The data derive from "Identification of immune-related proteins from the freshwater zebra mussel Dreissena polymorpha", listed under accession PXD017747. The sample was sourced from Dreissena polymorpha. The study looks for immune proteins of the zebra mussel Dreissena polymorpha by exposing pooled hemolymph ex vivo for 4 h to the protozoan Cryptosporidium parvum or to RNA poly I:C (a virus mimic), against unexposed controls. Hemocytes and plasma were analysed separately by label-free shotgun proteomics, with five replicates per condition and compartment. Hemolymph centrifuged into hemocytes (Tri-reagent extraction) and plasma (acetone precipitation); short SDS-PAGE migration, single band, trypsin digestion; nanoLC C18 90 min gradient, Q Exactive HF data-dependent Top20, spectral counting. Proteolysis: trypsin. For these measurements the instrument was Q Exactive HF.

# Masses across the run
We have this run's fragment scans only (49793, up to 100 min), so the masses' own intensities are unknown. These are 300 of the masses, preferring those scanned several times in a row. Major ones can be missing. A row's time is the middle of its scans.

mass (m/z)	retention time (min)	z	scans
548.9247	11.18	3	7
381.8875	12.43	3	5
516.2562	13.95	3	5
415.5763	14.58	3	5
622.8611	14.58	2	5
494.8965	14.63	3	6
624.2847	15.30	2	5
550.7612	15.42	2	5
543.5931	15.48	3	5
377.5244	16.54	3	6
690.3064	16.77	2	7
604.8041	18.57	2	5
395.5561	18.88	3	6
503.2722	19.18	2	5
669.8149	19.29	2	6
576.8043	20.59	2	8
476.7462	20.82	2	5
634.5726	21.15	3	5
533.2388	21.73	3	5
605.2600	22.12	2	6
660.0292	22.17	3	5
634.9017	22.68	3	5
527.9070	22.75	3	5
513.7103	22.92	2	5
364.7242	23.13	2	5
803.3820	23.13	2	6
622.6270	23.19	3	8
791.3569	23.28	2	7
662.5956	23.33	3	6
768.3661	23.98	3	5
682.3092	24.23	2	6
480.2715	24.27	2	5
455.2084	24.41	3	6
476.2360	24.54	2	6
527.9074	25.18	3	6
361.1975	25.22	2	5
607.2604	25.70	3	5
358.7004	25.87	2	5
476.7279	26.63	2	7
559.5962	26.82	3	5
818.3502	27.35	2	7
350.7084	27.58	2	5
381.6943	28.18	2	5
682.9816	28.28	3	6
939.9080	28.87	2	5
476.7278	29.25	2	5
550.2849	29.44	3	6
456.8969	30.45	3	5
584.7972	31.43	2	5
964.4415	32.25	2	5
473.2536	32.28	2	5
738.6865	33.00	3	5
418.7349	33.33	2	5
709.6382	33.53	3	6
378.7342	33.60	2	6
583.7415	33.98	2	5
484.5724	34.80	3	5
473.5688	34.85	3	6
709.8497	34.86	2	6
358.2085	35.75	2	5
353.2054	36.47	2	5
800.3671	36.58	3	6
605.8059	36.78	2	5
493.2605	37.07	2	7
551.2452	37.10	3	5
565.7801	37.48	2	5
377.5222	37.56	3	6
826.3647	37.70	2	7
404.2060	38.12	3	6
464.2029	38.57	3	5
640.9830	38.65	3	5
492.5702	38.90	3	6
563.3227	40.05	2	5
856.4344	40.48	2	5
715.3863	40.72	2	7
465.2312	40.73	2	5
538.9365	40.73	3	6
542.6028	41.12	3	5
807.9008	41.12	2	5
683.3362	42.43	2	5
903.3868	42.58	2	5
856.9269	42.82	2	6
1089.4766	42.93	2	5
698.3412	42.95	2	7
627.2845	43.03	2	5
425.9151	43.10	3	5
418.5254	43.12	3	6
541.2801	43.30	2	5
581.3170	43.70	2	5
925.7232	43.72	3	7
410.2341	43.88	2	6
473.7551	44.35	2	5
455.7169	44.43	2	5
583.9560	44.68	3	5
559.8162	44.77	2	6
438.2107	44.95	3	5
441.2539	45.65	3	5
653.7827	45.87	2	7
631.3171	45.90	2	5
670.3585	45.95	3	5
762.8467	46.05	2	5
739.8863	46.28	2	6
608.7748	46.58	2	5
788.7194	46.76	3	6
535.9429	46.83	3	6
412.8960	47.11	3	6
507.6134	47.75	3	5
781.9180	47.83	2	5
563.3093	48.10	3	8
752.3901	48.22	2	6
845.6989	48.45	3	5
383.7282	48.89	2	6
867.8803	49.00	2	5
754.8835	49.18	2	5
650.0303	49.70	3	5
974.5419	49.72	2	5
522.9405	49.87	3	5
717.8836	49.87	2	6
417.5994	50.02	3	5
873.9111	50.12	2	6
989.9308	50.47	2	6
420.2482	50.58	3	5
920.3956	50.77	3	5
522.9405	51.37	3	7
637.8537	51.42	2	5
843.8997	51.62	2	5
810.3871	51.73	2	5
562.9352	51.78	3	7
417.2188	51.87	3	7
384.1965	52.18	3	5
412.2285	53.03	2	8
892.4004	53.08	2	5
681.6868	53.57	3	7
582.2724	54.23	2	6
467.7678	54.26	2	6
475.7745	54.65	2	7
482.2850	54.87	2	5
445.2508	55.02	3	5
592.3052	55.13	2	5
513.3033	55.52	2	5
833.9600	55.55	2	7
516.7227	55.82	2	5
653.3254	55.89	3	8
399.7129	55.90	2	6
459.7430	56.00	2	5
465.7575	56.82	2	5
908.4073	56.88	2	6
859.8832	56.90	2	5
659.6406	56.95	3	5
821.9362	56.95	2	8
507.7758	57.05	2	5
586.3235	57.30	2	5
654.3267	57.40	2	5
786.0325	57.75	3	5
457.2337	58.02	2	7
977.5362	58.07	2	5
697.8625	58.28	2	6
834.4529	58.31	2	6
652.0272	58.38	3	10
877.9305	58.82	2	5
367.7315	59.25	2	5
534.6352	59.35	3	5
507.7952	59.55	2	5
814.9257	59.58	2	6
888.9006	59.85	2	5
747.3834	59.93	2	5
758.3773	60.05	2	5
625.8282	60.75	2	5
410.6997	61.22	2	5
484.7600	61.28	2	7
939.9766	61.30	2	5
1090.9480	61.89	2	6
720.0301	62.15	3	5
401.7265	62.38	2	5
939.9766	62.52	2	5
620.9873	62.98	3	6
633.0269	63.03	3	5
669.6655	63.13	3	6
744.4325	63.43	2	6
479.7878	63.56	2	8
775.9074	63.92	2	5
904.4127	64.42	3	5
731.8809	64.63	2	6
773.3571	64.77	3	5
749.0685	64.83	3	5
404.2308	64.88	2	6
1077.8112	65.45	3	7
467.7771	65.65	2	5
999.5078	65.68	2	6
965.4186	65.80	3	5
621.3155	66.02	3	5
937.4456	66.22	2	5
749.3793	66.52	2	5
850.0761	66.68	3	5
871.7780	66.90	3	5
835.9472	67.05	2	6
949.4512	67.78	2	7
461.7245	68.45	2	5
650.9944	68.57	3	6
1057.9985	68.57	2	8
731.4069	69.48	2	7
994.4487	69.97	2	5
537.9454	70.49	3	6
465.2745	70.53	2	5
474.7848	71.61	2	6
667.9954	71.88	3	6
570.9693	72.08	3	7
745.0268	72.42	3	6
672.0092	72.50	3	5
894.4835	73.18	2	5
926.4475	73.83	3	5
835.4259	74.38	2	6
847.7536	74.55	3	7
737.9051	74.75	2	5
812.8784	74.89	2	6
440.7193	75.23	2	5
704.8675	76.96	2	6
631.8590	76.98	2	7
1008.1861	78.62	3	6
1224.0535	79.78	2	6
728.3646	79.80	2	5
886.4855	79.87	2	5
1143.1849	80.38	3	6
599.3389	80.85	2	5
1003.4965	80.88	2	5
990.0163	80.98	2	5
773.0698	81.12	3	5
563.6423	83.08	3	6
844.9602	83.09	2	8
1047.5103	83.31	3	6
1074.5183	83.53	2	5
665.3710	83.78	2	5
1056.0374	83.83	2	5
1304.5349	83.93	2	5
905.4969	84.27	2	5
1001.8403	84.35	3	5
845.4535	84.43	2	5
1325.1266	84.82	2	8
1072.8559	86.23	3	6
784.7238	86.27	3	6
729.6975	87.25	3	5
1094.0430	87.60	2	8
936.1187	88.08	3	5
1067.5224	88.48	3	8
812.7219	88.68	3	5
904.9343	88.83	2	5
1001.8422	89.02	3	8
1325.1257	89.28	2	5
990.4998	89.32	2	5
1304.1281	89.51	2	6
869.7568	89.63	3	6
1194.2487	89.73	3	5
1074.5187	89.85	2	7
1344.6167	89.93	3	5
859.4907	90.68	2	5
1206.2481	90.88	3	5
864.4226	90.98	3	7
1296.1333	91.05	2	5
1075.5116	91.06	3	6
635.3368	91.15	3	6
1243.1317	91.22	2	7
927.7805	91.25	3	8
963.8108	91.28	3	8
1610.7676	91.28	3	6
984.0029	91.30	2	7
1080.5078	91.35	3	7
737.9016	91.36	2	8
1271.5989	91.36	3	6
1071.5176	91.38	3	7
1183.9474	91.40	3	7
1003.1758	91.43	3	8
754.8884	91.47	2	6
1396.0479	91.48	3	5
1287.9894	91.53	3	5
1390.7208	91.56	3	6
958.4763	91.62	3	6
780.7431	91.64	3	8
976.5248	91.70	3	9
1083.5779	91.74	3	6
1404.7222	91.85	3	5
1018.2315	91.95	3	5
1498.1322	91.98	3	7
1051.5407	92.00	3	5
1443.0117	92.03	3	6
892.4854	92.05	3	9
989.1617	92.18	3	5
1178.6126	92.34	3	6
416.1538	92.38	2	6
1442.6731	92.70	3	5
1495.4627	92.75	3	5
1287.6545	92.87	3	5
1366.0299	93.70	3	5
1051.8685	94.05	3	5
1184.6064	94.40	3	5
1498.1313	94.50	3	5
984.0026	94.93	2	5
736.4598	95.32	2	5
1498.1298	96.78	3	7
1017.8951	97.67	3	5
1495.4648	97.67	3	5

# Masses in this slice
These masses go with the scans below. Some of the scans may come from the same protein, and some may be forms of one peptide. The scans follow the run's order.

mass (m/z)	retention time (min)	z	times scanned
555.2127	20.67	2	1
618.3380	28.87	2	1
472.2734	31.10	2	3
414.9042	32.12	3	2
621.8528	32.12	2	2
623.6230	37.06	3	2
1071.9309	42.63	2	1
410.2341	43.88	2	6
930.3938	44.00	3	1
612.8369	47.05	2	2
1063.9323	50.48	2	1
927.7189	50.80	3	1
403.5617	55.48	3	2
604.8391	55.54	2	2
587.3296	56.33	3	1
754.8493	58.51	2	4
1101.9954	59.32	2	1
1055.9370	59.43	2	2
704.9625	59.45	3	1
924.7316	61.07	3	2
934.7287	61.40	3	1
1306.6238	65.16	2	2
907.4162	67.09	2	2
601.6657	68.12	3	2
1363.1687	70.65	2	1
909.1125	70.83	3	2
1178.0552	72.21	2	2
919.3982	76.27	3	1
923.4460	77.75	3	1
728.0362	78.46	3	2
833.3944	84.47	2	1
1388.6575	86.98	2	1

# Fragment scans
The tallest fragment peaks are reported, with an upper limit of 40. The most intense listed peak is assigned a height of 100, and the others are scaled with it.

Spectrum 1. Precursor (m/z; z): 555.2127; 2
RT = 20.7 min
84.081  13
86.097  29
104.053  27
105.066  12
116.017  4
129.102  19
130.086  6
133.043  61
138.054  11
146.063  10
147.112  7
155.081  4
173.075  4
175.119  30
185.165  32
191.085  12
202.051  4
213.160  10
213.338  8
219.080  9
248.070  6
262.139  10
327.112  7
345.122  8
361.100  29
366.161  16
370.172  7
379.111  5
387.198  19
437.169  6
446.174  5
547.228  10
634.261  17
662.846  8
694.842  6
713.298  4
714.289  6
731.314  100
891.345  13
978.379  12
Fragment annotation: 104.053 -> immonium M, 133.043 -> immonium C(cam), 175.119 -> y1, 191.085 -> a2, 219.080 -> b2, 248.070 -> internal SC[Carbamidomethyl], 327.112 -> internal SC[Carbamidomethyl]P-H2O, 345.122 -> internal SC[Carbamidomethyl]P, 361.100 -> b3-H2O, 366.161 -> y6(2+), 370.172 -> y3-NH3, 379.111 -> b3, 387.198 -> y3, 437.169 -> y7-H2O(2+), 446.174 -> y7(2+), 547.228 -> y4, 634.261 -> y5, 713.298 -> y6-H2O, 714.289 -> y6-NH3, 731.314 -> y6, 891.345 -> y7, 978.379 -> y8
Peptide matches:
  MSC[Carbamidomethyl]PSC[Carbamidomethyl]PDR (almost certain)

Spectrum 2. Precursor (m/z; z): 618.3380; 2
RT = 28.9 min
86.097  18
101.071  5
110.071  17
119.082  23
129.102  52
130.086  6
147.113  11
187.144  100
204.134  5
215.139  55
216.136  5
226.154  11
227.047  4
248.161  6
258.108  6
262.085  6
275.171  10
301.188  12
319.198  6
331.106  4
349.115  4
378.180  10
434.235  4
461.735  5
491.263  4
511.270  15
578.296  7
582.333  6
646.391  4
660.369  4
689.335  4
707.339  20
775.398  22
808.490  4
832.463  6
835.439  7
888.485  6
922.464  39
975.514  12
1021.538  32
Fragment annotation: 86.097 -> immonium L/I, 129.102 -> y1-H2O, 130.086 -> y1-NH3, 147.113 -> y1, 187.144 -> a2, 215.139 -> b2, 378.180 -> y3, 461.735 -> y8(2+), 491.263 -> y4, 511.270 -> y9(2+), 578.296 -> y5, 707.339 -> y6, 835.439 -> y7, 922.464 -> y8, 1021.538 -> y9
Peptide matches:
  TLVSKESLC[Carbamidomethyl]AK (almost certain)

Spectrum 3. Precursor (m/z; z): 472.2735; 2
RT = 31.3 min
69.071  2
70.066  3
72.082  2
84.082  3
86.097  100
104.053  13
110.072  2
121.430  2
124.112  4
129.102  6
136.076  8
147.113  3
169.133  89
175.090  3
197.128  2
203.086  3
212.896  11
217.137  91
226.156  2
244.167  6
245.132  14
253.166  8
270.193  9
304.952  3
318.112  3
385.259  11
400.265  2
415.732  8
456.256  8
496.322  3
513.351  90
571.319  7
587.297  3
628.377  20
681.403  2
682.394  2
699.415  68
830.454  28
Fragment annotation: 70.066 -> immonium P, 84.082 -> immonium K-NH3, 86.097 -> immonium L/I, 104.053 -> immonium M, 129.102 -> y1-H2O, 147.113 -> y1, 175.090 -> internal MA-CO, 203.086 -> internal MA, 217.137 -> a2, 226.156 -> y2-H2O, 244.167 -> y2, 245.132 -> b2, 270.193 -> internal LR, 318.112 -> internal MAD, 400.265 -> y3, 415.732 -> y7(2+), 456.256 -> internal ADLR, 496.322 -> y4-NH3, 513.351 -> y4, 628.377 -> y5, 681.403 -> y6-H2O, 682.394 -> y6-NH3, 699.415 -> y6, 830.454 -> y7
Peptide matches:
  IMADLRPK (almost certain)

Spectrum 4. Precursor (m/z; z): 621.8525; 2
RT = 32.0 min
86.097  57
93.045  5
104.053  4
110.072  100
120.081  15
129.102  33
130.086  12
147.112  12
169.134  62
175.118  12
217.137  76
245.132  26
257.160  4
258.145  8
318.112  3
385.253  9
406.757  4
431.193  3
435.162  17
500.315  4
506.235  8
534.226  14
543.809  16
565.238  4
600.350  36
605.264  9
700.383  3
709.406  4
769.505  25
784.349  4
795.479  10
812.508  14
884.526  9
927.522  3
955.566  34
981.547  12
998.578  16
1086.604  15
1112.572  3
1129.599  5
Against scan 3, this peptide measures about 299.16 Da heavier. Shared peaks include that scan's b2 and y1. Shifted by that mass: scan 3's y4 to 812.508 (y6 here), y5 to 927.522 (y7 here), y6 to 998.578 (y8 here), y7 to 1129.599 (y9 here).
Fragment annotation: 86.097 -> immonium L/I, 104.053 -> immonium M, 129.102 -> y1-H2O, 130.086 -> y1-NH3, 147.112 -> y1, 217.137 -> a2, 245.132 -> b2, 257.160 -> y2-H2O, 258.145 -> y2-NH3, 318.112 -> internal MAD, 406.757 -> y6(2+), 431.193 -> b4, 700.383 -> b6, 795.479 -> y6-NH3, 812.508 -> y6, 927.522 -> y7, 981.547 -> y8-NH3, 998.578 -> y8, 1112.572 -> y9-NH3, 1129.599 -> y9
Peptide matches:
  IMADLRPK[Carbamyl]QK (more likely than not)

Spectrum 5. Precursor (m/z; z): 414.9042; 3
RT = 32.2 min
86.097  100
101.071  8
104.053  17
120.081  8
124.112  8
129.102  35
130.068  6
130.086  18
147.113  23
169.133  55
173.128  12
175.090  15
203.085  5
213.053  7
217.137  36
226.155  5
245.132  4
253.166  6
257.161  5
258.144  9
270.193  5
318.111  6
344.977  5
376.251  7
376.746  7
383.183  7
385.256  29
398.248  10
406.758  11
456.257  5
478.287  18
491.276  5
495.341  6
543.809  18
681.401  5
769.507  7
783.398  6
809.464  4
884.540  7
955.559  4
Fragment annotation: none
Peptide matches: not identified

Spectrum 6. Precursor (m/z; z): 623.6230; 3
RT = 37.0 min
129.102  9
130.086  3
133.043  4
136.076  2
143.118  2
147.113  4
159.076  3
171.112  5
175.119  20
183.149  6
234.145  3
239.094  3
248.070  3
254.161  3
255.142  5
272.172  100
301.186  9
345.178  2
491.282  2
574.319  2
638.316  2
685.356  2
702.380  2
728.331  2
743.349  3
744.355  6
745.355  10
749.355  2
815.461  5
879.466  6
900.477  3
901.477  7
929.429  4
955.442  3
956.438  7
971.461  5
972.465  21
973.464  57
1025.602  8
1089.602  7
Fragment annotation: 129.102 -> y1-H2O, 130.086 -> y1-NH3, 133.043 -> immonium C(cam), 143.118 -> a2, 147.113 -> y1, 171.112 -> b2, 234.145 -> y2, 345.178 -> y3-H2O, 491.282 -> y4, 574.319 -> y5-CH4SO, 638.316 -> y5, 702.380 -> y6-CH4SO, 749.355 -> y6-NH3, 815.461 -> y7-CH4SO, 879.466 -> y7, 1025.602 -> y9-CH4SO, 1089.602 -> y9
Peptide matches:
  LGSDC[Carbamidomethyl]SC[Carbamidomethyl]PILQM[Oxidation]KESK (highly likely)

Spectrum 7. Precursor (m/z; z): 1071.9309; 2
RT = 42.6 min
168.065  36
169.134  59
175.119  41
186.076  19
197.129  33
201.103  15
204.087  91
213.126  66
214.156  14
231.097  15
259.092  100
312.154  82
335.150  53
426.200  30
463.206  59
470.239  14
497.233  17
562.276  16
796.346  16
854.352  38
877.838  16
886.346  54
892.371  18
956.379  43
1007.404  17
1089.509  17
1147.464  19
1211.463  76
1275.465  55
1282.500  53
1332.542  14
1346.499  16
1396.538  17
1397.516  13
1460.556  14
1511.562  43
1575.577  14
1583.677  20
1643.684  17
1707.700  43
Fragment annotation: 175.119 -> y1, 231.097 -> a2, 259.092 -> b2, 312.154 -> internal PVD, 335.150 -> y2, 426.200 -> internal PVDN, 463.206 -> y3, 497.233 -> internal PVDNA, 562.276 -> y4, 796.346 -> y6, 854.352 -> y15-CH4SO(2+), 877.838 -> y15-NH3(2+), 886.346 -> y15(2+), 956.379 -> y7, 1007.404 -> y17(2+), 1211.463 -> y10-CH4SO, 1275.465 -> y10, 1282.500 -> y11-CH4SO, 1346.499 -> y11, 1396.538 -> y12-CH4SO, 1460.556 -> y12, 1511.562 -> y13-CH4SO, 1575.577 -> y13, 1707.700 -> y15-CH4SO
Peptide matches:
  EEIPVDNAGM[Oxidation]DC[Carbamidomethyl]SM[Oxidation]VQC[Carbamidomethyl]R (almost certain)

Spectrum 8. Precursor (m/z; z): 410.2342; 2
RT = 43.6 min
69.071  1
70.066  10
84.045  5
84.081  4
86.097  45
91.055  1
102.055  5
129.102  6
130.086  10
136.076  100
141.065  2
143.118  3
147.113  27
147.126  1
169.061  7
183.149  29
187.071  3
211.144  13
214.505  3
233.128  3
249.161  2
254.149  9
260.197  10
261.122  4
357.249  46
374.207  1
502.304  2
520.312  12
Fragment annotation: 70.066 -> immonium P, 84.045 -> immonium E-H2O, 84.081 -> immonium K-NH3, 86.097 -> immonium L/I, 102.055 -> a1, 129.102 -> y1-H2O, 130.086 -> y1-NH3, 136.076 -> immonium Y, 147.113 -> y1, 169.061 -> b2-H2O, 183.149 -> internal PI-CO, 187.071 -> b2, 211.144 -> internal PI, 233.128 -> internal YP-CO, 260.197 -> y2, 261.122 -> internal YP, 357.249 -> y3, 374.207 -> internal IYP, 502.304 -> y4-H2O, 520.312 -> y4
Peptide matches:
  EGIYPIK (almost certain)

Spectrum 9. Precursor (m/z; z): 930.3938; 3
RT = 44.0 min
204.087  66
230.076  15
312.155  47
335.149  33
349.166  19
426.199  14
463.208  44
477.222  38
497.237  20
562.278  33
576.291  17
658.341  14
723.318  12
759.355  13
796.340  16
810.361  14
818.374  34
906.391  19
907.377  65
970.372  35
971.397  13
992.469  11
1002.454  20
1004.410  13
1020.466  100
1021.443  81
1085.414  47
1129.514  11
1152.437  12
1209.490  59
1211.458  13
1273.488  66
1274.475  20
Fragment annotation: 230.076 -> internal DN, 312.155 -> internal PVD, 335.149 -> y2, 426.199 -> internal PVDN, 463.208 -> y3, 497.237 -> internal PVDNA, 562.278 -> y4, 723.318 -> b13(2+), 796.340 -> y6, 907.377 -> b8, 992.469 -> a9, 1002.454 -> b9-H2O, 1020.466 -> b9, 1085.414 -> y8, 1273.488 -> y10
Peptide matches:
  TTC[Carbamidomethyl]GTKEEIPVDNAGMD[Methyl]C[Carbamidomethyl]SM[Oxidation]VQC[Carbamidomethyl]R (less likely)
  TTC[Carbamidomethyl]GTKEEIPVDNAGMDC[Carbamidomethyl]SM[Oxidation]VQC[Carbamidomethyl]R[Methyl] (less likely)
The fragments leave the site open.

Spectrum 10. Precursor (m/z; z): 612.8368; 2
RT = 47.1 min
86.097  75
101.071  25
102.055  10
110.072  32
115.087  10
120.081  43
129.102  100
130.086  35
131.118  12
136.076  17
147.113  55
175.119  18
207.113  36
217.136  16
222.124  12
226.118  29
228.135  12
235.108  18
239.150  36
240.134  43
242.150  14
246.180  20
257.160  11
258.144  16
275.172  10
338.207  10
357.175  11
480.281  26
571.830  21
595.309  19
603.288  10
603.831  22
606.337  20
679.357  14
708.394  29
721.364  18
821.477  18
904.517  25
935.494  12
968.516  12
Fragment annotation: 86.097 -> immonium L/I, 101.071 -> a1, 120.081 -> immonium F, 129.102 -> y1-H2O, 130.086 -> y1-NH3, 147.113 -> y1, 207.113 -> internal SF-CO, 235.108 -> internal SF, 239.150 -> b2-H2O, 240.134 -> b2-NH3, 246.180 -> y2, 257.160 -> b2, 480.281 -> y4, 595.309 -> y5, 603.831 -> parent-H2O(2+), 708.394 -> y6, 821.477 -> y7, 904.517 -> y8-CH4SO, 968.516 -> y8
Peptide matches:
  QKM[Oxidation]ILDSFVK (almost certain)

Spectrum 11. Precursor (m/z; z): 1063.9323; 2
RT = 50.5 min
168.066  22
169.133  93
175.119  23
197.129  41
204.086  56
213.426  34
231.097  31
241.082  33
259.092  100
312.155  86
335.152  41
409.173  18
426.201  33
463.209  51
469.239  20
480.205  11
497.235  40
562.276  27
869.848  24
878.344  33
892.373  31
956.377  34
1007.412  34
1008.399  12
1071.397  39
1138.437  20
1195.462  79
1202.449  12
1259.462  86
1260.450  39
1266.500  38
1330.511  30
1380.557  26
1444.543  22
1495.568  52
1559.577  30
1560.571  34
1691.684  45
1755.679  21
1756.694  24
Compared with scan 7, this peptide measures about 16.00 Da lighter. Recurring here: that scan's b2, y1, y2, y3, y4 and y7. Moved by the same mass, divided by the ion's charge: that scan's y10 to 1259.462, y11 to 1330.511, y12 to 1444.543, y13 to 1559.577, y15(2+) to 878.344.
Fragment annotation: 169.133 -> internal PV-CO, 175.119 -> y1, 197.129 -> internal PV, 231.097 -> a2, 241.082 -> b2-H2O, 259.092 -> b2, 312.155 -> internal PVD, 335.152 -> y2, 426.201 -> internal PVDN, 463.209 -> y3, 497.235 -> internal PVDNA, 562.276 -> y4, 869.848 -> y15-NH3(2+), 878.344 -> y15(2+), 892.373 -> y7-CH4SO, 956.377 -> y7, 1071.397 -> y8, 1138.437 -> y9-CH4SO, 1195.462 -> y10-CH4SO, 1202.449 -> y9, 1259.462 -> y10, 1266.500 -> y11-CH4SO, 1330.511 -> y11, 1444.543 -> y12, 1495.568 -> y13-CH4SO, 1559.577 -> y13, 1560.571 -> y13 iso1, 1691.684 -> y15-CH4SO, 1755.679 -> y15, 1756.694 -> y15 iso1
Peptide matches:
  EEIPVDNAGMDC[Carbamidomethyl]SM[Oxidation]VQC[Carbamidomethyl]R (almost certain)

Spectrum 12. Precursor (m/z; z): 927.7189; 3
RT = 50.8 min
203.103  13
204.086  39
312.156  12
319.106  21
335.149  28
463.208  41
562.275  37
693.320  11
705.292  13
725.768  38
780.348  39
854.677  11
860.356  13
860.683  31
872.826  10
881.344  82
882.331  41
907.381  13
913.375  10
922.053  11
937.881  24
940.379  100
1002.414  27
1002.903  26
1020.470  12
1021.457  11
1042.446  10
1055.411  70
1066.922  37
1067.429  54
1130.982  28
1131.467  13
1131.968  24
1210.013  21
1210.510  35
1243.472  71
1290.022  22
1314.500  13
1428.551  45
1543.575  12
Compared with scan 7, the neutral mass is about 638.29 Da heavier. Shared peaks include that scan's y2, y3 and y4.
Fragment annotation: 203.103 -> b2, 319.106 -> internal TC[Carbamidomethyl]G, 335.149 -> y2, 463.208 -> y3, 562.275 -> y4, 693.320 -> y5, 780.348 -> y6, 860.356 -> y22(3+), 860.683 -> y22(3+) iso1, 872.826 -> y15-NH3(2+), 881.344 -> y15(2+), 907.381 -> b8, 922.053 -> parent-NH3(3+), 937.881 -> y16(2+), 940.379 -> y7, 1002.414 -> y17(2+), 1020.470 -> b9, 1055.411 -> y8, 1066.922 -> y18(2+), 1067.429 -> y18(2+) iso1, 1130.982 -> y19(2+), 1210.013 -> y21(2+), 1210.510 -> y21(2+) iso1, 1243.472 -> y10, 1290.022 -> y22(2+), 1314.500 -> y11, 1428.551 -> y12
Peptide matches:
  TTC[Carbamidomethyl]GTKEEIPVDNAGMDC[Carbamidomethyl]SMVQC[Carbamidomethyl]R with a sodium ion in place of a proton (+21.982 Da) (unlocalised) (highly likely)

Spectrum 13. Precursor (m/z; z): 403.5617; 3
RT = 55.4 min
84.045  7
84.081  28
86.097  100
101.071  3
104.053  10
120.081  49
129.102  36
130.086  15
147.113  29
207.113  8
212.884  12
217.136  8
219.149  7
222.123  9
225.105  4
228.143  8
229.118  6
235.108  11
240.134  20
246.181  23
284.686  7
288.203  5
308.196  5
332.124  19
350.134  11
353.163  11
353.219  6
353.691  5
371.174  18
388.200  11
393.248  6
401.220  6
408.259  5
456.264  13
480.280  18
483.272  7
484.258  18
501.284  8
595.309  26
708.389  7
Relative to scan 10, this peptide measures about 16.00 Da lighter. Shared peaks include that scan's y1, y2, y4, y5 and y6.
Fragment annotation: 84.045 -> immonium Q-NH3, 84.081 -> immonium K-NH3, 86.097 -> immonium L/I, 101.071 -> a1, 104.053 -> immonium M, 120.081 -> b2-H2O(2+), 129.102 -> y1-H2O, 130.086 -> y1-NH3, 147.113 -> y1, 207.113 -> internal SF-CO, 229.118 -> internal LD, 235.108 -> internal SF, 240.134 -> b2-NH3, 246.181 -> y2, 332.124 -> internal DSF-H2O, 350.134 -> internal DSF, 371.174 -> b3-NH3, 388.200 -> b3, 393.248 -> y3, 480.280 -> y4, 483.272 -> b4-H2O, 484.258 -> b4-NH3, 501.284 -> b4, 595.309 -> y5, 708.389 -> y6
Peptide matches:
  QKMILDSFVK (almost certain)

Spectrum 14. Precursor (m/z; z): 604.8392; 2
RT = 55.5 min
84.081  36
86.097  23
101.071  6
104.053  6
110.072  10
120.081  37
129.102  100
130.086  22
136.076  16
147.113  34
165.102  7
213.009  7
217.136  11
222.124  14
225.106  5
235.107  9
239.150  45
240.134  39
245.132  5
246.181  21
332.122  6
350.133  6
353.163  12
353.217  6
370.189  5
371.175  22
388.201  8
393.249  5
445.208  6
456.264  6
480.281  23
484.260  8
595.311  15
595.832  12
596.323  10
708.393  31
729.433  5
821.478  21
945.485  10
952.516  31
Same neutral mass as scan 13, at another charge and at about the same time. Recurring here: that scan's b3, y1, y2, y3, y4, y5 and y6.
Fragment annotation: 84.081 -> immonium K-NH3, 86.097 -> immonium L/I, 101.071 -> a1, 104.053 -> immonium M, 120.081 -> immonium F, 129.102 -> y1-H2O, 130.086 -> y1-NH3, 147.113 -> y1, 217.136 -> internal MI-CO, 235.107 -> internal SF, 239.150 -> b2-H2O, 240.134 -> b2-NH3, 245.132 -> internal MI, 246.181 -> y2, 332.122 -> internal DSF-H2O, 350.133 -> internal DSF, 370.189 -> b3-H2O, 371.175 -> b3-NH3, 388.201 -> b3, 393.249 -> y3, 480.281 -> y4, 484.260 -> b4-NH3, 595.311 -> y5, 595.832 -> parent-H2O(2+), 596.323 -> parent-NH3(2+), 708.393 -> y6, 821.478 -> y7, 945.485 -> b8-H2O, 952.516 -> y8
Peptide matches:
  QKMILDSFVK (almost certain)

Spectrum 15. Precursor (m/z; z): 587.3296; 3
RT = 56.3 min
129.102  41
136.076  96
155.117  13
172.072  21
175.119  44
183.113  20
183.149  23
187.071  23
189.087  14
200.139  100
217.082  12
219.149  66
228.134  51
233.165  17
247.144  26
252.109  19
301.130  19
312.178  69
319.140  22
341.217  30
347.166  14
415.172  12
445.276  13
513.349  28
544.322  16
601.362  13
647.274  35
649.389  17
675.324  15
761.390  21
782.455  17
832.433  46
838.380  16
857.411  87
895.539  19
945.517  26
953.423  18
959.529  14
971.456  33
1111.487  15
Fragment annotation: 129.102 -> y1-H2O, 136.076 -> immonium Y, 187.071 -> b2, 513.349 -> y4, 544.322 -> y9(2+), 649.389 -> y11(2+), 782.455 -> y7-CH4SO, 895.539 -> y8-CH4SO, 959.529 -> y8
Peptide matches:
  EGIYPIKIM[Oxidation]ADLRPK (highly likely)
Another precursor seems to contribute: NGFISEGTDYTFDHR (3+), giving 172.072 -> b2, 175.119 -> y1, 312.178 -> y2, 319.140 -> b3, 675.324 -> y5, 838.380 -> y6, 1111.487 -> y9

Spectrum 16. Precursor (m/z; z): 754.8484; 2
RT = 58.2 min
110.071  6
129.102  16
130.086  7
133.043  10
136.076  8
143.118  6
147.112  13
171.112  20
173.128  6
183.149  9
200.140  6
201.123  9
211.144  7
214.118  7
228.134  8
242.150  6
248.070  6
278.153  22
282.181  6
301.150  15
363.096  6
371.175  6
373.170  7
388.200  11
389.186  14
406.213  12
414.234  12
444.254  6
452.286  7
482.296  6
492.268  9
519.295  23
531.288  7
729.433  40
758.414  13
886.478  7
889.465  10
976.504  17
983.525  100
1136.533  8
Relative to scan 6, the neutral mass is about 360.16 Da lighter. Recurring here: scan 6's b2 and y1. Moved by the same mass: that scan's y5 to 278.153 (y2 here), y7 to 519.295 (y4 here), y9 to 729.433 (y6 here).
Fragment annotation: 129.102 -> y1-H2O, 130.086 -> y1-NH3, 133.043 -> immonium C(cam), 143.118 -> a2, 147.112 -> y1, 171.112 -> b2, 278.153 -> y2, 363.096 -> internal SDC[Carbamidomethyl], 371.175 -> internal C[Carbamidomethyl]PI, 373.170 -> b4, 388.200 -> y3-H2O, 389.186 -> y3-NH3, 406.213 -> y3, 452.286 -> internal PILQ, 519.295 -> y4, 729.433 -> y6, 889.465 -> y7, 976.504 -> y8, 1136.533 -> y9
Peptide matches:
  LGSDC[Carbamidomethyl]SC[Carbamidomethyl]PILQMK (almost certain)
Another precursor seems to contribute: ISVNLPQGAVSPATR (2+), giving 201.123 -> b2, 414.234 -> b4, 444.254 -> y4, 531.288 -> y5, 758.414 -> y8, 886.478 -> y9, 983.525 -> y10

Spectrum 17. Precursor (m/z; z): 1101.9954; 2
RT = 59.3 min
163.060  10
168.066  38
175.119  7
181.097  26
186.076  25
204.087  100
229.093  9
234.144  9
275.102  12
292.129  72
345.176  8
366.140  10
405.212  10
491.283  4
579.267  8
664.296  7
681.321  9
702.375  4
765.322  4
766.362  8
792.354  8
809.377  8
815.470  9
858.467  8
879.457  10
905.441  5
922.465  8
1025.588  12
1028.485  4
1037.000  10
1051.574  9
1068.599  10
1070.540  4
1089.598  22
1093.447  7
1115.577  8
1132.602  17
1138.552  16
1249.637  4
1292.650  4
Fragment annotation: 234.144 -> y2, 275.102 -> b2-NH3, 292.129 -> b2, 345.176 -> y3-H2O, 405.212 -> b3, 664.296 -> b6, 681.321 -> y5, 792.354 -> y6-NH3, 809.377 -> y6, 858.467 -> y7-CH4SO, 905.441 -> y7-NH3, 922.465 -> y7, 1068.599 -> y9-CH4SO, 1115.577 -> y9-NH3, 1132.602 -> y9, 1292.650 -> y10
Peptide matches:
  YQLGSDC[Carbamidomethyl]SC[Carbamidomethyl]PILQM[Oxidation]K[Carbamyl]ESK (highly likely)

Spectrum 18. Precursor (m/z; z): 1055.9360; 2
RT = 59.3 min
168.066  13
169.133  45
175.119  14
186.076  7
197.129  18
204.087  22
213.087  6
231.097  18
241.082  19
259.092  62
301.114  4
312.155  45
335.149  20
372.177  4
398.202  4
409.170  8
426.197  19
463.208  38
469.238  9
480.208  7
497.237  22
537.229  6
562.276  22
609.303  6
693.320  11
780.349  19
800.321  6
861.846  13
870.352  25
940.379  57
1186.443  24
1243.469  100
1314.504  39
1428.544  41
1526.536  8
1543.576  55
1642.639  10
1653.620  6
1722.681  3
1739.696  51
Against scan 11, this peptide measures about 15.99 Da lighter. Shared peaks include scan 11's b2, y1, y2, y3 and y4. Shifted by that mass: that scan's y7 to 940.379, y9 to 1186.443, y10 to 1243.469, y11 to 1314.504, y12 to 1428.544.
Fragment annotation: 169.133 -> internal PV-CO, 175.119 -> y1, 197.129 -> internal PV, 231.097 -> a2, 241.082 -> b2-H2O, 259.092 -> b2, 301.114 -> internal DNA, 312.155 -> internal PVD, 335.149 -> y2, 372.177 -> b3, 426.197 -> internal PVDN, 463.208 -> y3, 497.237 -> internal PVDNA, 562.276 -> y4, 693.320 -> y5, 780.349 -> y6, 861.846 -> y15-NH3(2+), 870.352 -> y15(2+), 940.379 -> y7, 1186.443 -> y9, 1243.469 -> y10, 1314.504 -> y11, 1428.544 -> y12, 1526.536 -> y13-NH3, 1543.576 -> y13, 1642.639 -> y14, 1722.681 -> y15-NH3, 1739.696 -> y15
Peptide matches:
  EEIPVDNAGMDC[Carbamidomethyl]SMVQC[Carbamidomethyl]R (almost certain)

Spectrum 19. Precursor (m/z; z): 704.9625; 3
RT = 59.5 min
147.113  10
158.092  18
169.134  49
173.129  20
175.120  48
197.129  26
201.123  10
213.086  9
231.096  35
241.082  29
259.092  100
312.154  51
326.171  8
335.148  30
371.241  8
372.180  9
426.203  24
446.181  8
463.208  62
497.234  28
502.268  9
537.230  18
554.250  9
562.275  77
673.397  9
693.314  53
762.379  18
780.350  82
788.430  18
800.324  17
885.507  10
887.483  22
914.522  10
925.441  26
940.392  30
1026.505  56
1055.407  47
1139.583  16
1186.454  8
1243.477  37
Fragment annotation: 158.092 -> y1-NH3, 169.134 -> internal PV-CO, 175.120 -> y1, 197.129 -> internal PV, 231.096 -> a2, 241.082 -> b2-H2O, 259.092 -> b2, 312.154 -> internal PVD, 335.148 -> y2, 372.180 -> b3, 446.181 -> y3-NH3, 463.208 -> y3, 497.234 -> internal PVDNA, 562.275 -> y4, 693.314 -> y5, 780.350 -> y6, 925.441 -> b9, 940.392 -> y7, 1055.407 -> y8, 1186.454 -> y9, 1243.477 -> y10
Peptide matches:
  EEIPVDNAGMDC[Carbamidomethyl]SMVQC[Carbamidomethyl]R picked at isotope +2 (almost certain)

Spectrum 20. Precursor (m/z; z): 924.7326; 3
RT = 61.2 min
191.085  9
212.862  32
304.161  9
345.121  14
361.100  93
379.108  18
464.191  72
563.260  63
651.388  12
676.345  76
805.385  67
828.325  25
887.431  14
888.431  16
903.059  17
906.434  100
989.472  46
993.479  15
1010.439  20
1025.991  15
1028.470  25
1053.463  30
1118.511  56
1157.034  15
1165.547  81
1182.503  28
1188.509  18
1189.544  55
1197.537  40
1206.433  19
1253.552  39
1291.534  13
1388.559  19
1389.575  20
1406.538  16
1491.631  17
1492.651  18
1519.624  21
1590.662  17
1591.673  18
Fragment annotation: 191.085 -> a2, 304.161 -> y2, 345.121 -> internal SC[Carbamidomethyl]P, 361.100 -> b3-H2O, 379.108 -> b3, 464.191 -> y3, 563.260 -> y4, 676.345 -> y5, 805.385 -> y6, 888.431 -> y7-H2O, 906.434 -> y7, 989.472 -> y8-CH4SO, 1053.463 -> y8, 1118.511 -> y9-CH4SO, 1182.503 -> y9, 1189.544 -> y10-CH4SO, 1197.537 -> y20(2+), 1206.433 -> b10, 1253.552 -> y10, 1406.538 -> b12, 1491.631 -> a13, 1519.624 -> b13, 1590.662 -> b14, 1591.673 -> b14 iso1
Peptide matches:
  MSC[Carbamidomethyl]PSC[Carbamidomethyl]PDRDISIAEM[Oxidation]TELVC[Carbamidomethyl]ER (almost certain)

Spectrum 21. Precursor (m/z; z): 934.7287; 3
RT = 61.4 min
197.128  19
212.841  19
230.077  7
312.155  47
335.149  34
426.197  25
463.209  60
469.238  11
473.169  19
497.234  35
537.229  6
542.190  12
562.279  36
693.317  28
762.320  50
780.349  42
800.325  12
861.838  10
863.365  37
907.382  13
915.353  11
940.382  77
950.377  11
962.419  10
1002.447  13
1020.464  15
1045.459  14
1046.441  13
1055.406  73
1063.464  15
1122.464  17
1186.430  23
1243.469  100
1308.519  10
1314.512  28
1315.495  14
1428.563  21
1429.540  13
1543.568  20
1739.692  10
Compared with scan 12, this peptide measures about 21.03 Da heavier. Shared peaks include that scan's y4, y5, y6, y7, y8, y10, y11 and y12.
Fragment annotation: 197.128 -> internal PV, 230.077 -> internal DN, 312.155 -> internal PVD, 335.149 -> y2, 426.197 -> internal PVDN, 463.209 -> y3, 497.234 -> internal PVDNA, 562.279 -> y4, 693.317 -> y5, 780.349 -> y6, 861.838 -> y15-NH3(2+), 940.382 -> y7, 950.377 -> b8, 1045.459 -> b9-H2O, 1046.441 -> b9-NH3, 1055.406 -> y8, 1063.464 -> b9, 1186.430 -> y9, 1243.469 -> y10, 1314.512 -> y11, 1428.563 -> y12, 1543.568 -> y13, 1739.692 -> y15
Peptide matches:
  TTC[Carbamidomethyl]GTK[Carbamyl]EEIPVDNAGMDC[Carbamidomethyl]SMVQC[Carbamidomethyl]R (highly likely)

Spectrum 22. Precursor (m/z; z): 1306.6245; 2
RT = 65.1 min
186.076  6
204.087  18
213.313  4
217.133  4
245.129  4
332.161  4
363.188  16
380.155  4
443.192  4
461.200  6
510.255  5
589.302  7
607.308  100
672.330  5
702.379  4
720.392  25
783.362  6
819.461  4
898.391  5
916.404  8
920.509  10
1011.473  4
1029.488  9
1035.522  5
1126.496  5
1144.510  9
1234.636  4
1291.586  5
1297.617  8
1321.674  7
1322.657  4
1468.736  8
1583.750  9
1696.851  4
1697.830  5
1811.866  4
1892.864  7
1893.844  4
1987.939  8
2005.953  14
Fragment annotation: 217.133 -> internal PF-CO, 245.129 -> internal PF, 332.161 -> internal PFS, 363.188 -> y3, 461.200 -> internal PFSE, 510.255 -> y4, 589.302 -> y5-H2O, 607.308 -> y5, 672.330 -> b6, 702.379 -> y6-H2O, 720.392 -> y6, 783.362 -> b7-H2O, 819.461 -> y7, 898.391 -> b8-H2O, 916.404 -> b8, 920.509 -> y8, 1011.473 -> b9-H2O, 1029.488 -> b9, 1035.522 -> y9, 1126.496 -> b10-H2O, 1144.510 -> b10, 1234.636 -> y11, 1291.586 -> b11, 1297.617 -> parent-H2O(2+), 1321.674 -> y12, 1468.736 -> y13, 1583.750 -> y14, 1696.851 -> y15, 1811.866 -> y16, 1892.864 -> b17, 1987.939 -> b18-H2O, 2005.953 -> b18
Peptide matches:
  EKGDNKEDIDFSAQDTVLPFSEK (almost certain)

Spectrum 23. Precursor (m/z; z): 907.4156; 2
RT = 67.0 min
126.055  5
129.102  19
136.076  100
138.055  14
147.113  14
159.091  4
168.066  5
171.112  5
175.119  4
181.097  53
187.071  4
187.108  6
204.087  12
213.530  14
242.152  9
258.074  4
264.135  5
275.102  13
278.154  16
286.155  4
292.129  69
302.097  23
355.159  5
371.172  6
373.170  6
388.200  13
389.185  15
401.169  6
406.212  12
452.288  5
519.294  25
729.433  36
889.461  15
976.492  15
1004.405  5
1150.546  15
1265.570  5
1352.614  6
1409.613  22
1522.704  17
Compared with scan 16, the neutral mass is about 305.13 Da heavier. Recurring here: scan 16's y1, y2, y3, y4, y6, y7 and y8.
Fragment annotation: 129.102 -> y1-H2O, 136.076 -> immonium Y, 147.113 -> y1, 171.112 -> internal LG, 242.152 -> internal QL, 264.135 -> a2, 275.102 -> b2-NH3, 278.154 -> y2, 292.129 -> b2, 371.172 -> internal C[Carbamidomethyl]PI, 373.170 -> internal LGSD, 388.200 -> y3-H2O, 389.185 -> y3-NH3, 406.212 -> y3, 452.288 -> internal PILQ, 519.294 -> y4, 729.433 -> y6, 889.461 -> y7, 976.492 -> y8, 1150.546 -> y9, 1265.570 -> y10, 1352.614 -> y11, 1409.613 -> y12, 1522.704 -> y13
Peptide matches:
  YQLGSDC[Propionamide]SC[Carbamidomethyl]PILQMK (highly likely)

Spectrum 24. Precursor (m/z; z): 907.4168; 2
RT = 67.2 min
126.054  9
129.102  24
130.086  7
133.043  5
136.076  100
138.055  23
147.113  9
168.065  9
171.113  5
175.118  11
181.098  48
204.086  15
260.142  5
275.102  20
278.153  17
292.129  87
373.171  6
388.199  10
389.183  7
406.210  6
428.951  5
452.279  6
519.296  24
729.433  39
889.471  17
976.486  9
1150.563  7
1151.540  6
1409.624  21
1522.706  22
Same precursor as scan 23 and at about the same time. Recurring here: scan 23's y2, y3, y4, y6, y7, y8, y12 and y13.
Fragment annotation: 129.102 -> y1-H2O, 130.086 -> y1-NH3, 133.043 -> immonium C(cam), 136.076 -> immonium Y, 147.113 -> y1, 171.113 -> internal LG, 260.142 -> y2-H2O, 275.102 -> b2-NH3, 278.153 -> y2, 292.129 -> b2, 373.171 -> internal LGSD, 388.199 -> y3-H2O, 389.183 -> y3-NH3, 406.210 -> y3, 519.296 -> y4, 729.433 -> y6, 889.471 -> y7, 976.486 -> y8, 1409.624 -> y12, 1522.706 -> y13
Peptide matches:
  YQLGSDC[Propionamide]SC[Carbamidomethyl]PILQMK (more likely than not)

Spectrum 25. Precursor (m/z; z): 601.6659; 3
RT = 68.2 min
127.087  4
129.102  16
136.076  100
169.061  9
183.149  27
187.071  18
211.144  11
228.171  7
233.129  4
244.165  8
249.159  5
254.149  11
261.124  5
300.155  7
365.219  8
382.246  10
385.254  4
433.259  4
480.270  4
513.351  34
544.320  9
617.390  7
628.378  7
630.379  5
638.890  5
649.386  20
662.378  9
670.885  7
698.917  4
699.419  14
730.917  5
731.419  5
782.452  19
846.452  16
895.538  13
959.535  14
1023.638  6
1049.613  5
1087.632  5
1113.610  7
Fragment annotation: none
Peptide matches: unknown

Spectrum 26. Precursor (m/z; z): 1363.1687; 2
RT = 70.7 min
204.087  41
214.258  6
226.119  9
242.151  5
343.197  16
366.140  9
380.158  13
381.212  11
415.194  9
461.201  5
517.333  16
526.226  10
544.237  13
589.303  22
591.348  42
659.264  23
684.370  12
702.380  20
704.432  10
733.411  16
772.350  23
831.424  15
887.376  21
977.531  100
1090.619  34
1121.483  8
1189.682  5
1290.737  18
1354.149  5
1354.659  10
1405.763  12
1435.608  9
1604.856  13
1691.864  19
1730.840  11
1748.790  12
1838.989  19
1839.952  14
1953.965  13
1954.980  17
Fragment annotation: 415.194 -> b4, 461.201 -> internal PFSE, 517.333 -> y4, 526.226 -> b5-H2O, 544.237 -> b5, 589.303 -> internal PFSEK, 659.264 -> b6, 702.380 -> internal PFSEKL, 733.411 -> y6, 772.350 -> b7, 887.376 -> b8, 977.531 -> y8, 1090.619 -> y9, 1121.483 -> b10, 1189.682 -> y10, 1290.737 -> y11, 1354.149 -> parent-H2O(2+), 1354.659 -> parent-NH3(2+), 1405.763 -> y12, 1435.608 -> b13, 1604.856 -> y14, 1691.864 -> y15, 1748.790 -> b16, 1953.965 -> y17, 1954.980 -> y17 iso1
Peptide matches:
  GDNKEDIDFSAQDTVLPFSEKLEK (almost certain)

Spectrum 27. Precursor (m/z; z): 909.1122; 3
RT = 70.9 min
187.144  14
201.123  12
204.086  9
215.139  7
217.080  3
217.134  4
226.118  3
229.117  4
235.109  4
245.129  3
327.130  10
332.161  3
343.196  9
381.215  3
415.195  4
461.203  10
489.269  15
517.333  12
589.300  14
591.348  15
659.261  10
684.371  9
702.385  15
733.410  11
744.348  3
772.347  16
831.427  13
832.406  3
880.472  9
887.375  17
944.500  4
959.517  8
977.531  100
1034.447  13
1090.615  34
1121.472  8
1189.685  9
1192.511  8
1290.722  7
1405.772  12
The same neutral mass as scan 26, at another charge and at about the same time. Recurring here: scan 26's b10, y4, y6, y8, y9, y10, y11 and y12.
Fragment annotation: 201.123 -> internal TV, 217.080 -> internal DT, 217.134 -> internal PF-CO, 229.117 -> internal DI, 235.109 -> internal FS, 245.129 -> internal PF, 332.161 -> internal PFS, 415.195 -> b4, 461.203 -> internal PFSE, 489.269 -> y8(2+), 517.333 -> y4, 589.300 -> internal PFSEK, 659.261 -> b6, 702.385 -> internal PFSEKL, 733.410 -> y6, 744.348 -> a7, 772.347 -> b7, 880.472 -> y7, 887.375 -> b8, 959.517 -> y8-H2O, 977.531 -> y8, 1034.447 -> b9, 1090.615 -> y9, 1121.472 -> b10, 1189.685 -> y10, 1192.511 -> b11, 1290.722 -> y11, 1405.772 -> y12
Peptide matches:
  GDNKEDIDFSAQDTVLPFSEKLEK (almost certain)

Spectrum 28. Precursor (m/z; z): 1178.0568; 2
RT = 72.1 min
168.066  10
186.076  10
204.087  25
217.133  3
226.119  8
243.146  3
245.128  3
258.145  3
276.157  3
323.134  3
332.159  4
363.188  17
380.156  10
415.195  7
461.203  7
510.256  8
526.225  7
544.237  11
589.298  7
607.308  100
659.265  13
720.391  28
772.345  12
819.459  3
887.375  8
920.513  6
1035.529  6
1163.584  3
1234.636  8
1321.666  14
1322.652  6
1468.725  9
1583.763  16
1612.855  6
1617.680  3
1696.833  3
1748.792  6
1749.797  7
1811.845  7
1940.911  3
Relative to scan 22, this peptide measures about 257.14 Da lighter. Recurring here: that scan's y8, y9, y11, y12, y13, y14, y15 and y16. Moved by the same mass: that scan's b6 to 415.195 (b4 here), b8 to 659.265 (b6 here), b9 to 772.345 (b7 here), b10 to 887.375 (b8 here), b18 to 1748.792 (b16 here).
Fragment annotation: 217.133 -> internal PF-CO, 243.146 -> internal NK, 245.128 -> internal PF, 258.145 -> y2-H2O, 276.157 -> y2, 332.159 -> internal PFS, 363.188 -> y3, 415.195 -> b4, 461.203 -> internal PFSE, 510.256 -> y4, 526.225 -> b5-H2O, 544.237 -> b5, 589.298 -> y5-H2O, 607.308 -> y5, 659.265 -> b6, 720.391 -> y6, 772.345 -> b7, 819.459 -> y7, 887.375 -> b8, 920.513 -> y8, 1035.529 -> y9, 1163.584 -> y10, 1234.636 -> y11, 1321.666 -> y12, 1468.725 -> y13, 1583.763 -> y14, 1617.680 -> b15-H2O, 1696.833 -> y15, 1748.792 -> b16, 1749.797 -> b16 iso1, 1811.845 -> y16, 1940.911 -> y17
Peptide matches:
  GDNKEDIDFSAQDTVLPFSEK (almost certain)

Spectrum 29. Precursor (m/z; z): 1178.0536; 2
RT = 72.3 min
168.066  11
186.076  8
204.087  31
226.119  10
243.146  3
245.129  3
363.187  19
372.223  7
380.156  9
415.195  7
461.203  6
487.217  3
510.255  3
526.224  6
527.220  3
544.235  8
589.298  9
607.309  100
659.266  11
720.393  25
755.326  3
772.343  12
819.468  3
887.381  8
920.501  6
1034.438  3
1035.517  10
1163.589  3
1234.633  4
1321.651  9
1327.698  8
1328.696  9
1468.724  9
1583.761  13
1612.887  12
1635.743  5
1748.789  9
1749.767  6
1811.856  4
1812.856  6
Same precursor as scan 28 and at about the same time. Recurring here: scan 28's y8, y9, y10, y11, y12, y13, y14 and y16.
Fragment annotation: 243.146 -> internal NK, 245.129 -> internal PF, 363.187 -> y3, 415.195 -> b4, 461.203 -> internal PFSE, 487.217 -> internal DNKE, 510.255 -> y4, 526.224 -> b5-H2O, 527.220 -> b5-NH3, 544.235 -> b5, 589.298 -> y5-H2O, 607.309 -> y5, 659.266 -> b6, 720.393 -> y6, 755.326 -> b7-NH3, 772.343 -> b7, 819.468 -> y7, 887.381 -> b8, 920.501 -> y8, 1034.438 -> b9, 1035.517 -> y9, 1163.589 -> y10, 1234.633 -> y11, 1321.651 -> y12, 1468.724 -> y13, 1583.761 -> y14, 1635.743 -> b15, 1748.789 -> b16, 1811.856 -> y16, 1812.856 -> y16 iso1
Peptide matches:
  GDNKEDIDFSAQDTVLPFSEK (almost certain)

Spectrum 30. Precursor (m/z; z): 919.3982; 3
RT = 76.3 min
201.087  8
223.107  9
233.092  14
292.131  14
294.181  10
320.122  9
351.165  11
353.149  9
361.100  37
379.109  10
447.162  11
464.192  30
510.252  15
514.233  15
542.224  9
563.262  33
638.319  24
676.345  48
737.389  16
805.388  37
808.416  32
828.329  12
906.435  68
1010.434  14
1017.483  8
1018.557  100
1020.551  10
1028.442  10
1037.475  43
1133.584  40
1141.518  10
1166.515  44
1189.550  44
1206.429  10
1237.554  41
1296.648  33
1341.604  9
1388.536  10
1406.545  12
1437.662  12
Relative to scan 20, the neutral mass is about 16.00 Da lighter. Recurring here: scan 20's b3, b10, b12, y3, y4, y5, y6 and y7. Moved by the same mass, divided by the ion's charge: that scan's y8 to 1037.475, y9 to 1166.515, y10 to 1237.554, y20(2+) to 1189.550.
Fragment annotation: 201.087 -> internal AE, 361.100 -> b3-H2O, 379.109 -> b3, 447.162 -> y3-NH3, 464.192 -> y3, 563.262 -> y4, 676.345 -> y5, 805.388 -> y6, 906.435 -> y7, 1017.483 -> y17(2+), 1037.475 -> y8, 1166.515 -> y9, 1189.550 -> y20(2+), 1206.429 -> b10, 1237.554 -> y10, 1388.536 -> b12-H2O, 1406.545 -> b12, 1437.662 -> y12
Peptide matches:
  MSC[Carbamidomethyl]PSC[Carbamidomethyl]PDRDISIAEMTELVC[Carbamidomethyl]ER (almost certain)

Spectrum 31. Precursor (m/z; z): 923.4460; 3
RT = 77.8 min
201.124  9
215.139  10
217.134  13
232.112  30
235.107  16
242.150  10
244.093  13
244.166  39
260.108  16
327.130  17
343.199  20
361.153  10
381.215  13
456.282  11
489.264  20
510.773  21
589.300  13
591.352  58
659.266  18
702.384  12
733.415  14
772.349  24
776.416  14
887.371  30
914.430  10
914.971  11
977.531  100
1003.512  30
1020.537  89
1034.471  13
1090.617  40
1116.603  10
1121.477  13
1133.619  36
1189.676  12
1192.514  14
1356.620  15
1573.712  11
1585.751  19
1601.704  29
Fragment annotation: 510.773 -> y8(2+), 659.266 -> b6, 772.349 -> b7, 776.416 -> y6, 887.371 -> b8, 914.430 -> b17-H2O(2+), 1003.512 -> y8-NH3, 1020.537 -> y8, 1116.603 -> y9-NH3, 1121.477 -> b10, 1133.619 -> y9, 1192.514 -> b11
Peptide matches:
  GDNKEDIDFSAQDTVLPFSEK[Carbamyl]LEK (less likely)
  GDNKEDIDFSAQDTVLPFSEKLEK[Carbamyl] (less likely)
The fragments leave the site open.

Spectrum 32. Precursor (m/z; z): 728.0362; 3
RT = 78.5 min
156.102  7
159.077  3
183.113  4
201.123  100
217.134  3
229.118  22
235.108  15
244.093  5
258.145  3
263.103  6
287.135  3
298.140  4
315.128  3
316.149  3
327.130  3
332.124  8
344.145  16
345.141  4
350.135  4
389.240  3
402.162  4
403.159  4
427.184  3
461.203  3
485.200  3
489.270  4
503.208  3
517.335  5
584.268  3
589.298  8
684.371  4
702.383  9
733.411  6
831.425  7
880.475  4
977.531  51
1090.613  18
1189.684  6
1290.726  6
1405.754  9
Against scan 27, the neutral mass is about 543.23 Da lighter. Shared peaks include scan 27's y6, y7, y8, y8(2+), y9, y10, y11 and y12. Shifted by that mass: scan 27's b7 to 229.118 (b2 here), b8 to 344.145 (b3 here).
Fragment annotation: 159.077 -> internal SA, 201.123 -> a2, 229.118 -> b2, 235.108 -> internal FS, 244.093 -> internal QD, 258.145 -> y2-H2O, 263.103 -> internal DF, 287.135 -> internal SAQ, 315.128 -> internal AQD, 316.149 -> a3, 327.130 -> internal QDT-H2O, 332.124 -> internal DFS-H2O, 344.145 -> b3, 345.141 -> internal QDT, 350.135 -> internal DFS, 389.240 -> y3, 402.162 -> internal SAQD, 461.203 -> internal PFSE, 489.270 -> y8(2+), 517.335 -> y4, 589.298 -> internal PFSEK, 702.383 -> internal PFSEKL, 733.411 -> y6, 880.475 -> y7, 977.531 -> y8, 1090.613 -> y9, 1189.684 -> y10, 1290.726 -> y11, 1405.754 -> y12
Peptide matches:
  DIDFSAQDTVLPFSEKLEK (almost certain)

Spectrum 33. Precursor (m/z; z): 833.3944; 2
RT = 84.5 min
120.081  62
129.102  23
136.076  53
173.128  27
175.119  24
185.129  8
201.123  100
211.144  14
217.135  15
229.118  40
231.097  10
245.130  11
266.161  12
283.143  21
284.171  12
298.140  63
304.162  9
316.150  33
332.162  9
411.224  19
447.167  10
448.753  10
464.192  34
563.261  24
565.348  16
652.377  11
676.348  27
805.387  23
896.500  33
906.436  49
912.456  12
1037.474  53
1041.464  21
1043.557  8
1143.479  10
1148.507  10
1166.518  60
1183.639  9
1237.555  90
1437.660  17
Compared with scan 30, the neutral mass is about 1090.40 Da lighter. Recurring here: scan 30's y4, y5, y6, y7, y8, y9, y10 and y12. Shifted by that mass: scan 30's b12 to 316.150 (b3 here).
Fragment annotation: 175.119 -> y1, 185.129 -> internal IA, 201.123 -> a2, 229.118 -> b2, 231.097 -> internal TE, 298.140 -> b3-H2O, 304.162 -> y2, 316.150 -> b3, 411.224 -> b4-H2O, 447.167 -> y3-NH3, 464.192 -> y3, 563.261 -> y4, 676.348 -> y5, 805.387 -> y6, 906.436 -> y7, 1037.474 -> y8, 1148.507 -> y9-H2O, 1166.518 -> y9, 1237.555 -> y10, 1437.660 -> y12
Peptide matches:
  DISIAEMTELVC[Carbamidomethyl]ER (almost certain)

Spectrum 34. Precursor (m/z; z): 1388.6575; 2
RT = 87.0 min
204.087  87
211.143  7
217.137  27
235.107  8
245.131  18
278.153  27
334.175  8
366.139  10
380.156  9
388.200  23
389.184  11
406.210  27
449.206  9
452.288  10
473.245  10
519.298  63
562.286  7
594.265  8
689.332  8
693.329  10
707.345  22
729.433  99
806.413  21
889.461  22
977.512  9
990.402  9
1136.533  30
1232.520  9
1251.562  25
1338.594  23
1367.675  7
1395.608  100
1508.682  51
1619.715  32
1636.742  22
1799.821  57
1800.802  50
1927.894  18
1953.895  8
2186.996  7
Fragment annotation: none
Peptide matches: unidentified

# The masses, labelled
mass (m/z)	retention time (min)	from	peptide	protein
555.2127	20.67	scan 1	MSC[Carbamidomethyl]PSC[Carbamidomethyl]PDR	Alpha-2-macroglobulin (A0A9D4K7I7)
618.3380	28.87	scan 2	TLVSKESLC[Carbamidomethyl]AK	Alpha-2-macroglobulin (A0A9D4K7I7)
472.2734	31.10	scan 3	IMADLRPK	Alpha-2-macroglobulin (A0A9D4K7I7)
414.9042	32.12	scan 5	unknown	-
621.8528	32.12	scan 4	IMADLRPK[Carbamyl]QK (uncertain)	Alpha-2-macroglobulin (A0A9D4K7I7), if the peptide is right
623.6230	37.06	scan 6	LGSDC[Carbamidomethyl]SC[Carbamidomethyl]PILQM[Oxidation]KESK	Alpha-2-macroglobulin (A0A9D4K7I7)
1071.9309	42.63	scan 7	EEIPVDNAGM[Oxidation]DC[Carbamidomethyl]SM[Oxidation]VQC[Carbamidomethyl]R	Alpha-2-macroglobulin (A0A9D4K7I7)
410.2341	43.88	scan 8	EGIYPIK	Alpha-2-macroglobulin (A0A9D4K7I7)
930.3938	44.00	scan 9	TTC[Carbamidomethyl]GTKEEIPVDNAGMD[Methyl]C[Carbamidomethyl]SM[Oxidation]VQC[Carbamidomethyl]R (only a guess)	Alpha-2-macroglobulin (A0A9D4K7I7), if the peptide is right
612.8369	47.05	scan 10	QKM[Oxidation]ILDSFVK	Alpha-2-macroglobulin (A0A9D4K7I7)
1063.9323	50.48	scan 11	EEIPVDNAGMDC[Carbamidomethyl]SM[Oxidation]VQC[Carbamidomethyl]R	Alpha-2-macroglobulin (A0A9D4K7I7)
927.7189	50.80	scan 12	TTC[Carbamidomethyl]GTKEEIPVDNAGMDC[Carbamidomethyl]SMVQC[Carbamidomethyl]R with a sodium ion in place of a proton (+21.982 Da); the site is not settled	Alpha-2-macroglobulin (A0A9D4K7I7)
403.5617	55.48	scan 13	QKMILDSFVK	Alpha-2-macroglobulin (A0A9D4K7I7)
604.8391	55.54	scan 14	QKMILDSFVK	Alpha-2-macroglobulin (A0A9D4K7I7)
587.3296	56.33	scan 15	EGIYPIKIM[Oxidation]ADLRPK	Alpha-2-macroglobulin (A0A9D4K7I7)
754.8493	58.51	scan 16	LGSDC[Carbamidomethyl]SC[Carbamidomethyl]PILQMK	Alpha-2-macroglobulin (A0A9D4K7I7)
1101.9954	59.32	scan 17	YQLGSDC[Carbamidomethyl]SC[Carbamidomethyl]PILQM[Oxidation]K[Carbamyl]ESK	Alpha-2-macroglobulin (A0A9D4K7I7)
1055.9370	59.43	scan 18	EEIPVDNAGMDC[Carbamidomethyl]SMVQC[Carbamidomethyl]R	Alpha-2-macroglobulin (A0A9D4K7I7)
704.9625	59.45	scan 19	EEIPVDNAGMDC[Carbamidomethyl]SMVQC[Carbamidomethyl]R picked at isotope +2	Alpha-2-macroglobulin (A0A9D4K7I7)
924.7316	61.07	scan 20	MSC[Carbamidomethyl]PSC[Carbamidomethyl]PDRDISIAEM[Oxidation]TELVC[Carbamidomethyl]ER	Alpha-2-macroglobulin (A0A9D4K7I7)
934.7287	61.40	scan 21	TTC[Carbamidomethyl]GTK[Carbamyl]EEIPVDNAGMDC[Carbamidomethyl]SMVQC[Carbamidomethyl]R	Alpha-2-macroglobulin (A0A9D4K7I7)
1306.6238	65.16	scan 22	EKGDNKEDIDFSAQDTVLPFSEK	Alpha-2-macroglobulin (A0A9D4K7I7)
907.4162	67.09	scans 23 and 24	YQLGSDC[Propionamide]SC[Carbamidomethyl]PILQMK	Alpha-2-macroglobulin (A0A9D4K7I7)
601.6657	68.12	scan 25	unknown	-
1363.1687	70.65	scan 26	GDNKEDIDFSAQDTVLPFSEKLEK	Alpha-2-macroglobulin (A0A9D4K7I7)
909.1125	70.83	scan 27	GDNKEDIDFSAQDTVLPFSEKLEK	Alpha-2-macroglobulin (A0A9D4K7I7)
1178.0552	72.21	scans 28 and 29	GDNKEDIDFSAQDTVLPFSEK	Alpha-2-macroglobulin (A0A9D4K7I7)
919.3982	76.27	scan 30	MSC[Carbamidomethyl]PSC[Carbamidomethyl]PDRDISIAEMTELVC[Carbamidomethyl]ER	Alpha-2-macroglobulin (A0A9D4K7I7)
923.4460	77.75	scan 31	GDNKEDIDFSAQDTVLPFSEK[Carbamyl]LEK (only a guess)	Alpha-2-macroglobulin (A0A9D4K7I7), if the peptide is right
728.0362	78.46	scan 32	DIDFSAQDTVLPFSEKLEK	Alpha-2-macroglobulin (A0A9D4K7I7)
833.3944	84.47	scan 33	DISIAEMTELVC[Carbamidomethyl]ER	Alpha-2-macroglobulin (A0A9D4K7I7)
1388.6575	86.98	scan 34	unknown	-

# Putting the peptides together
- Scans 1, 2, 3, 6, 7, 8, 10, 11, 12, 13, 14, 15, 16, 17, 18, 19, 20, 21, 22, 23, 26, 27, 28, 29, 30, 32 and 33: 18 peptides of Alpha-2-macroglobulin (DPMN_107739, A0A9D4K7I7). These scans cover residues 1602-1625, 1637-1659, 1672-1714, 1720-1745 and 1749-1759 of its 1786 residues. Scans 4, 9, 24 and 31 may belong here too.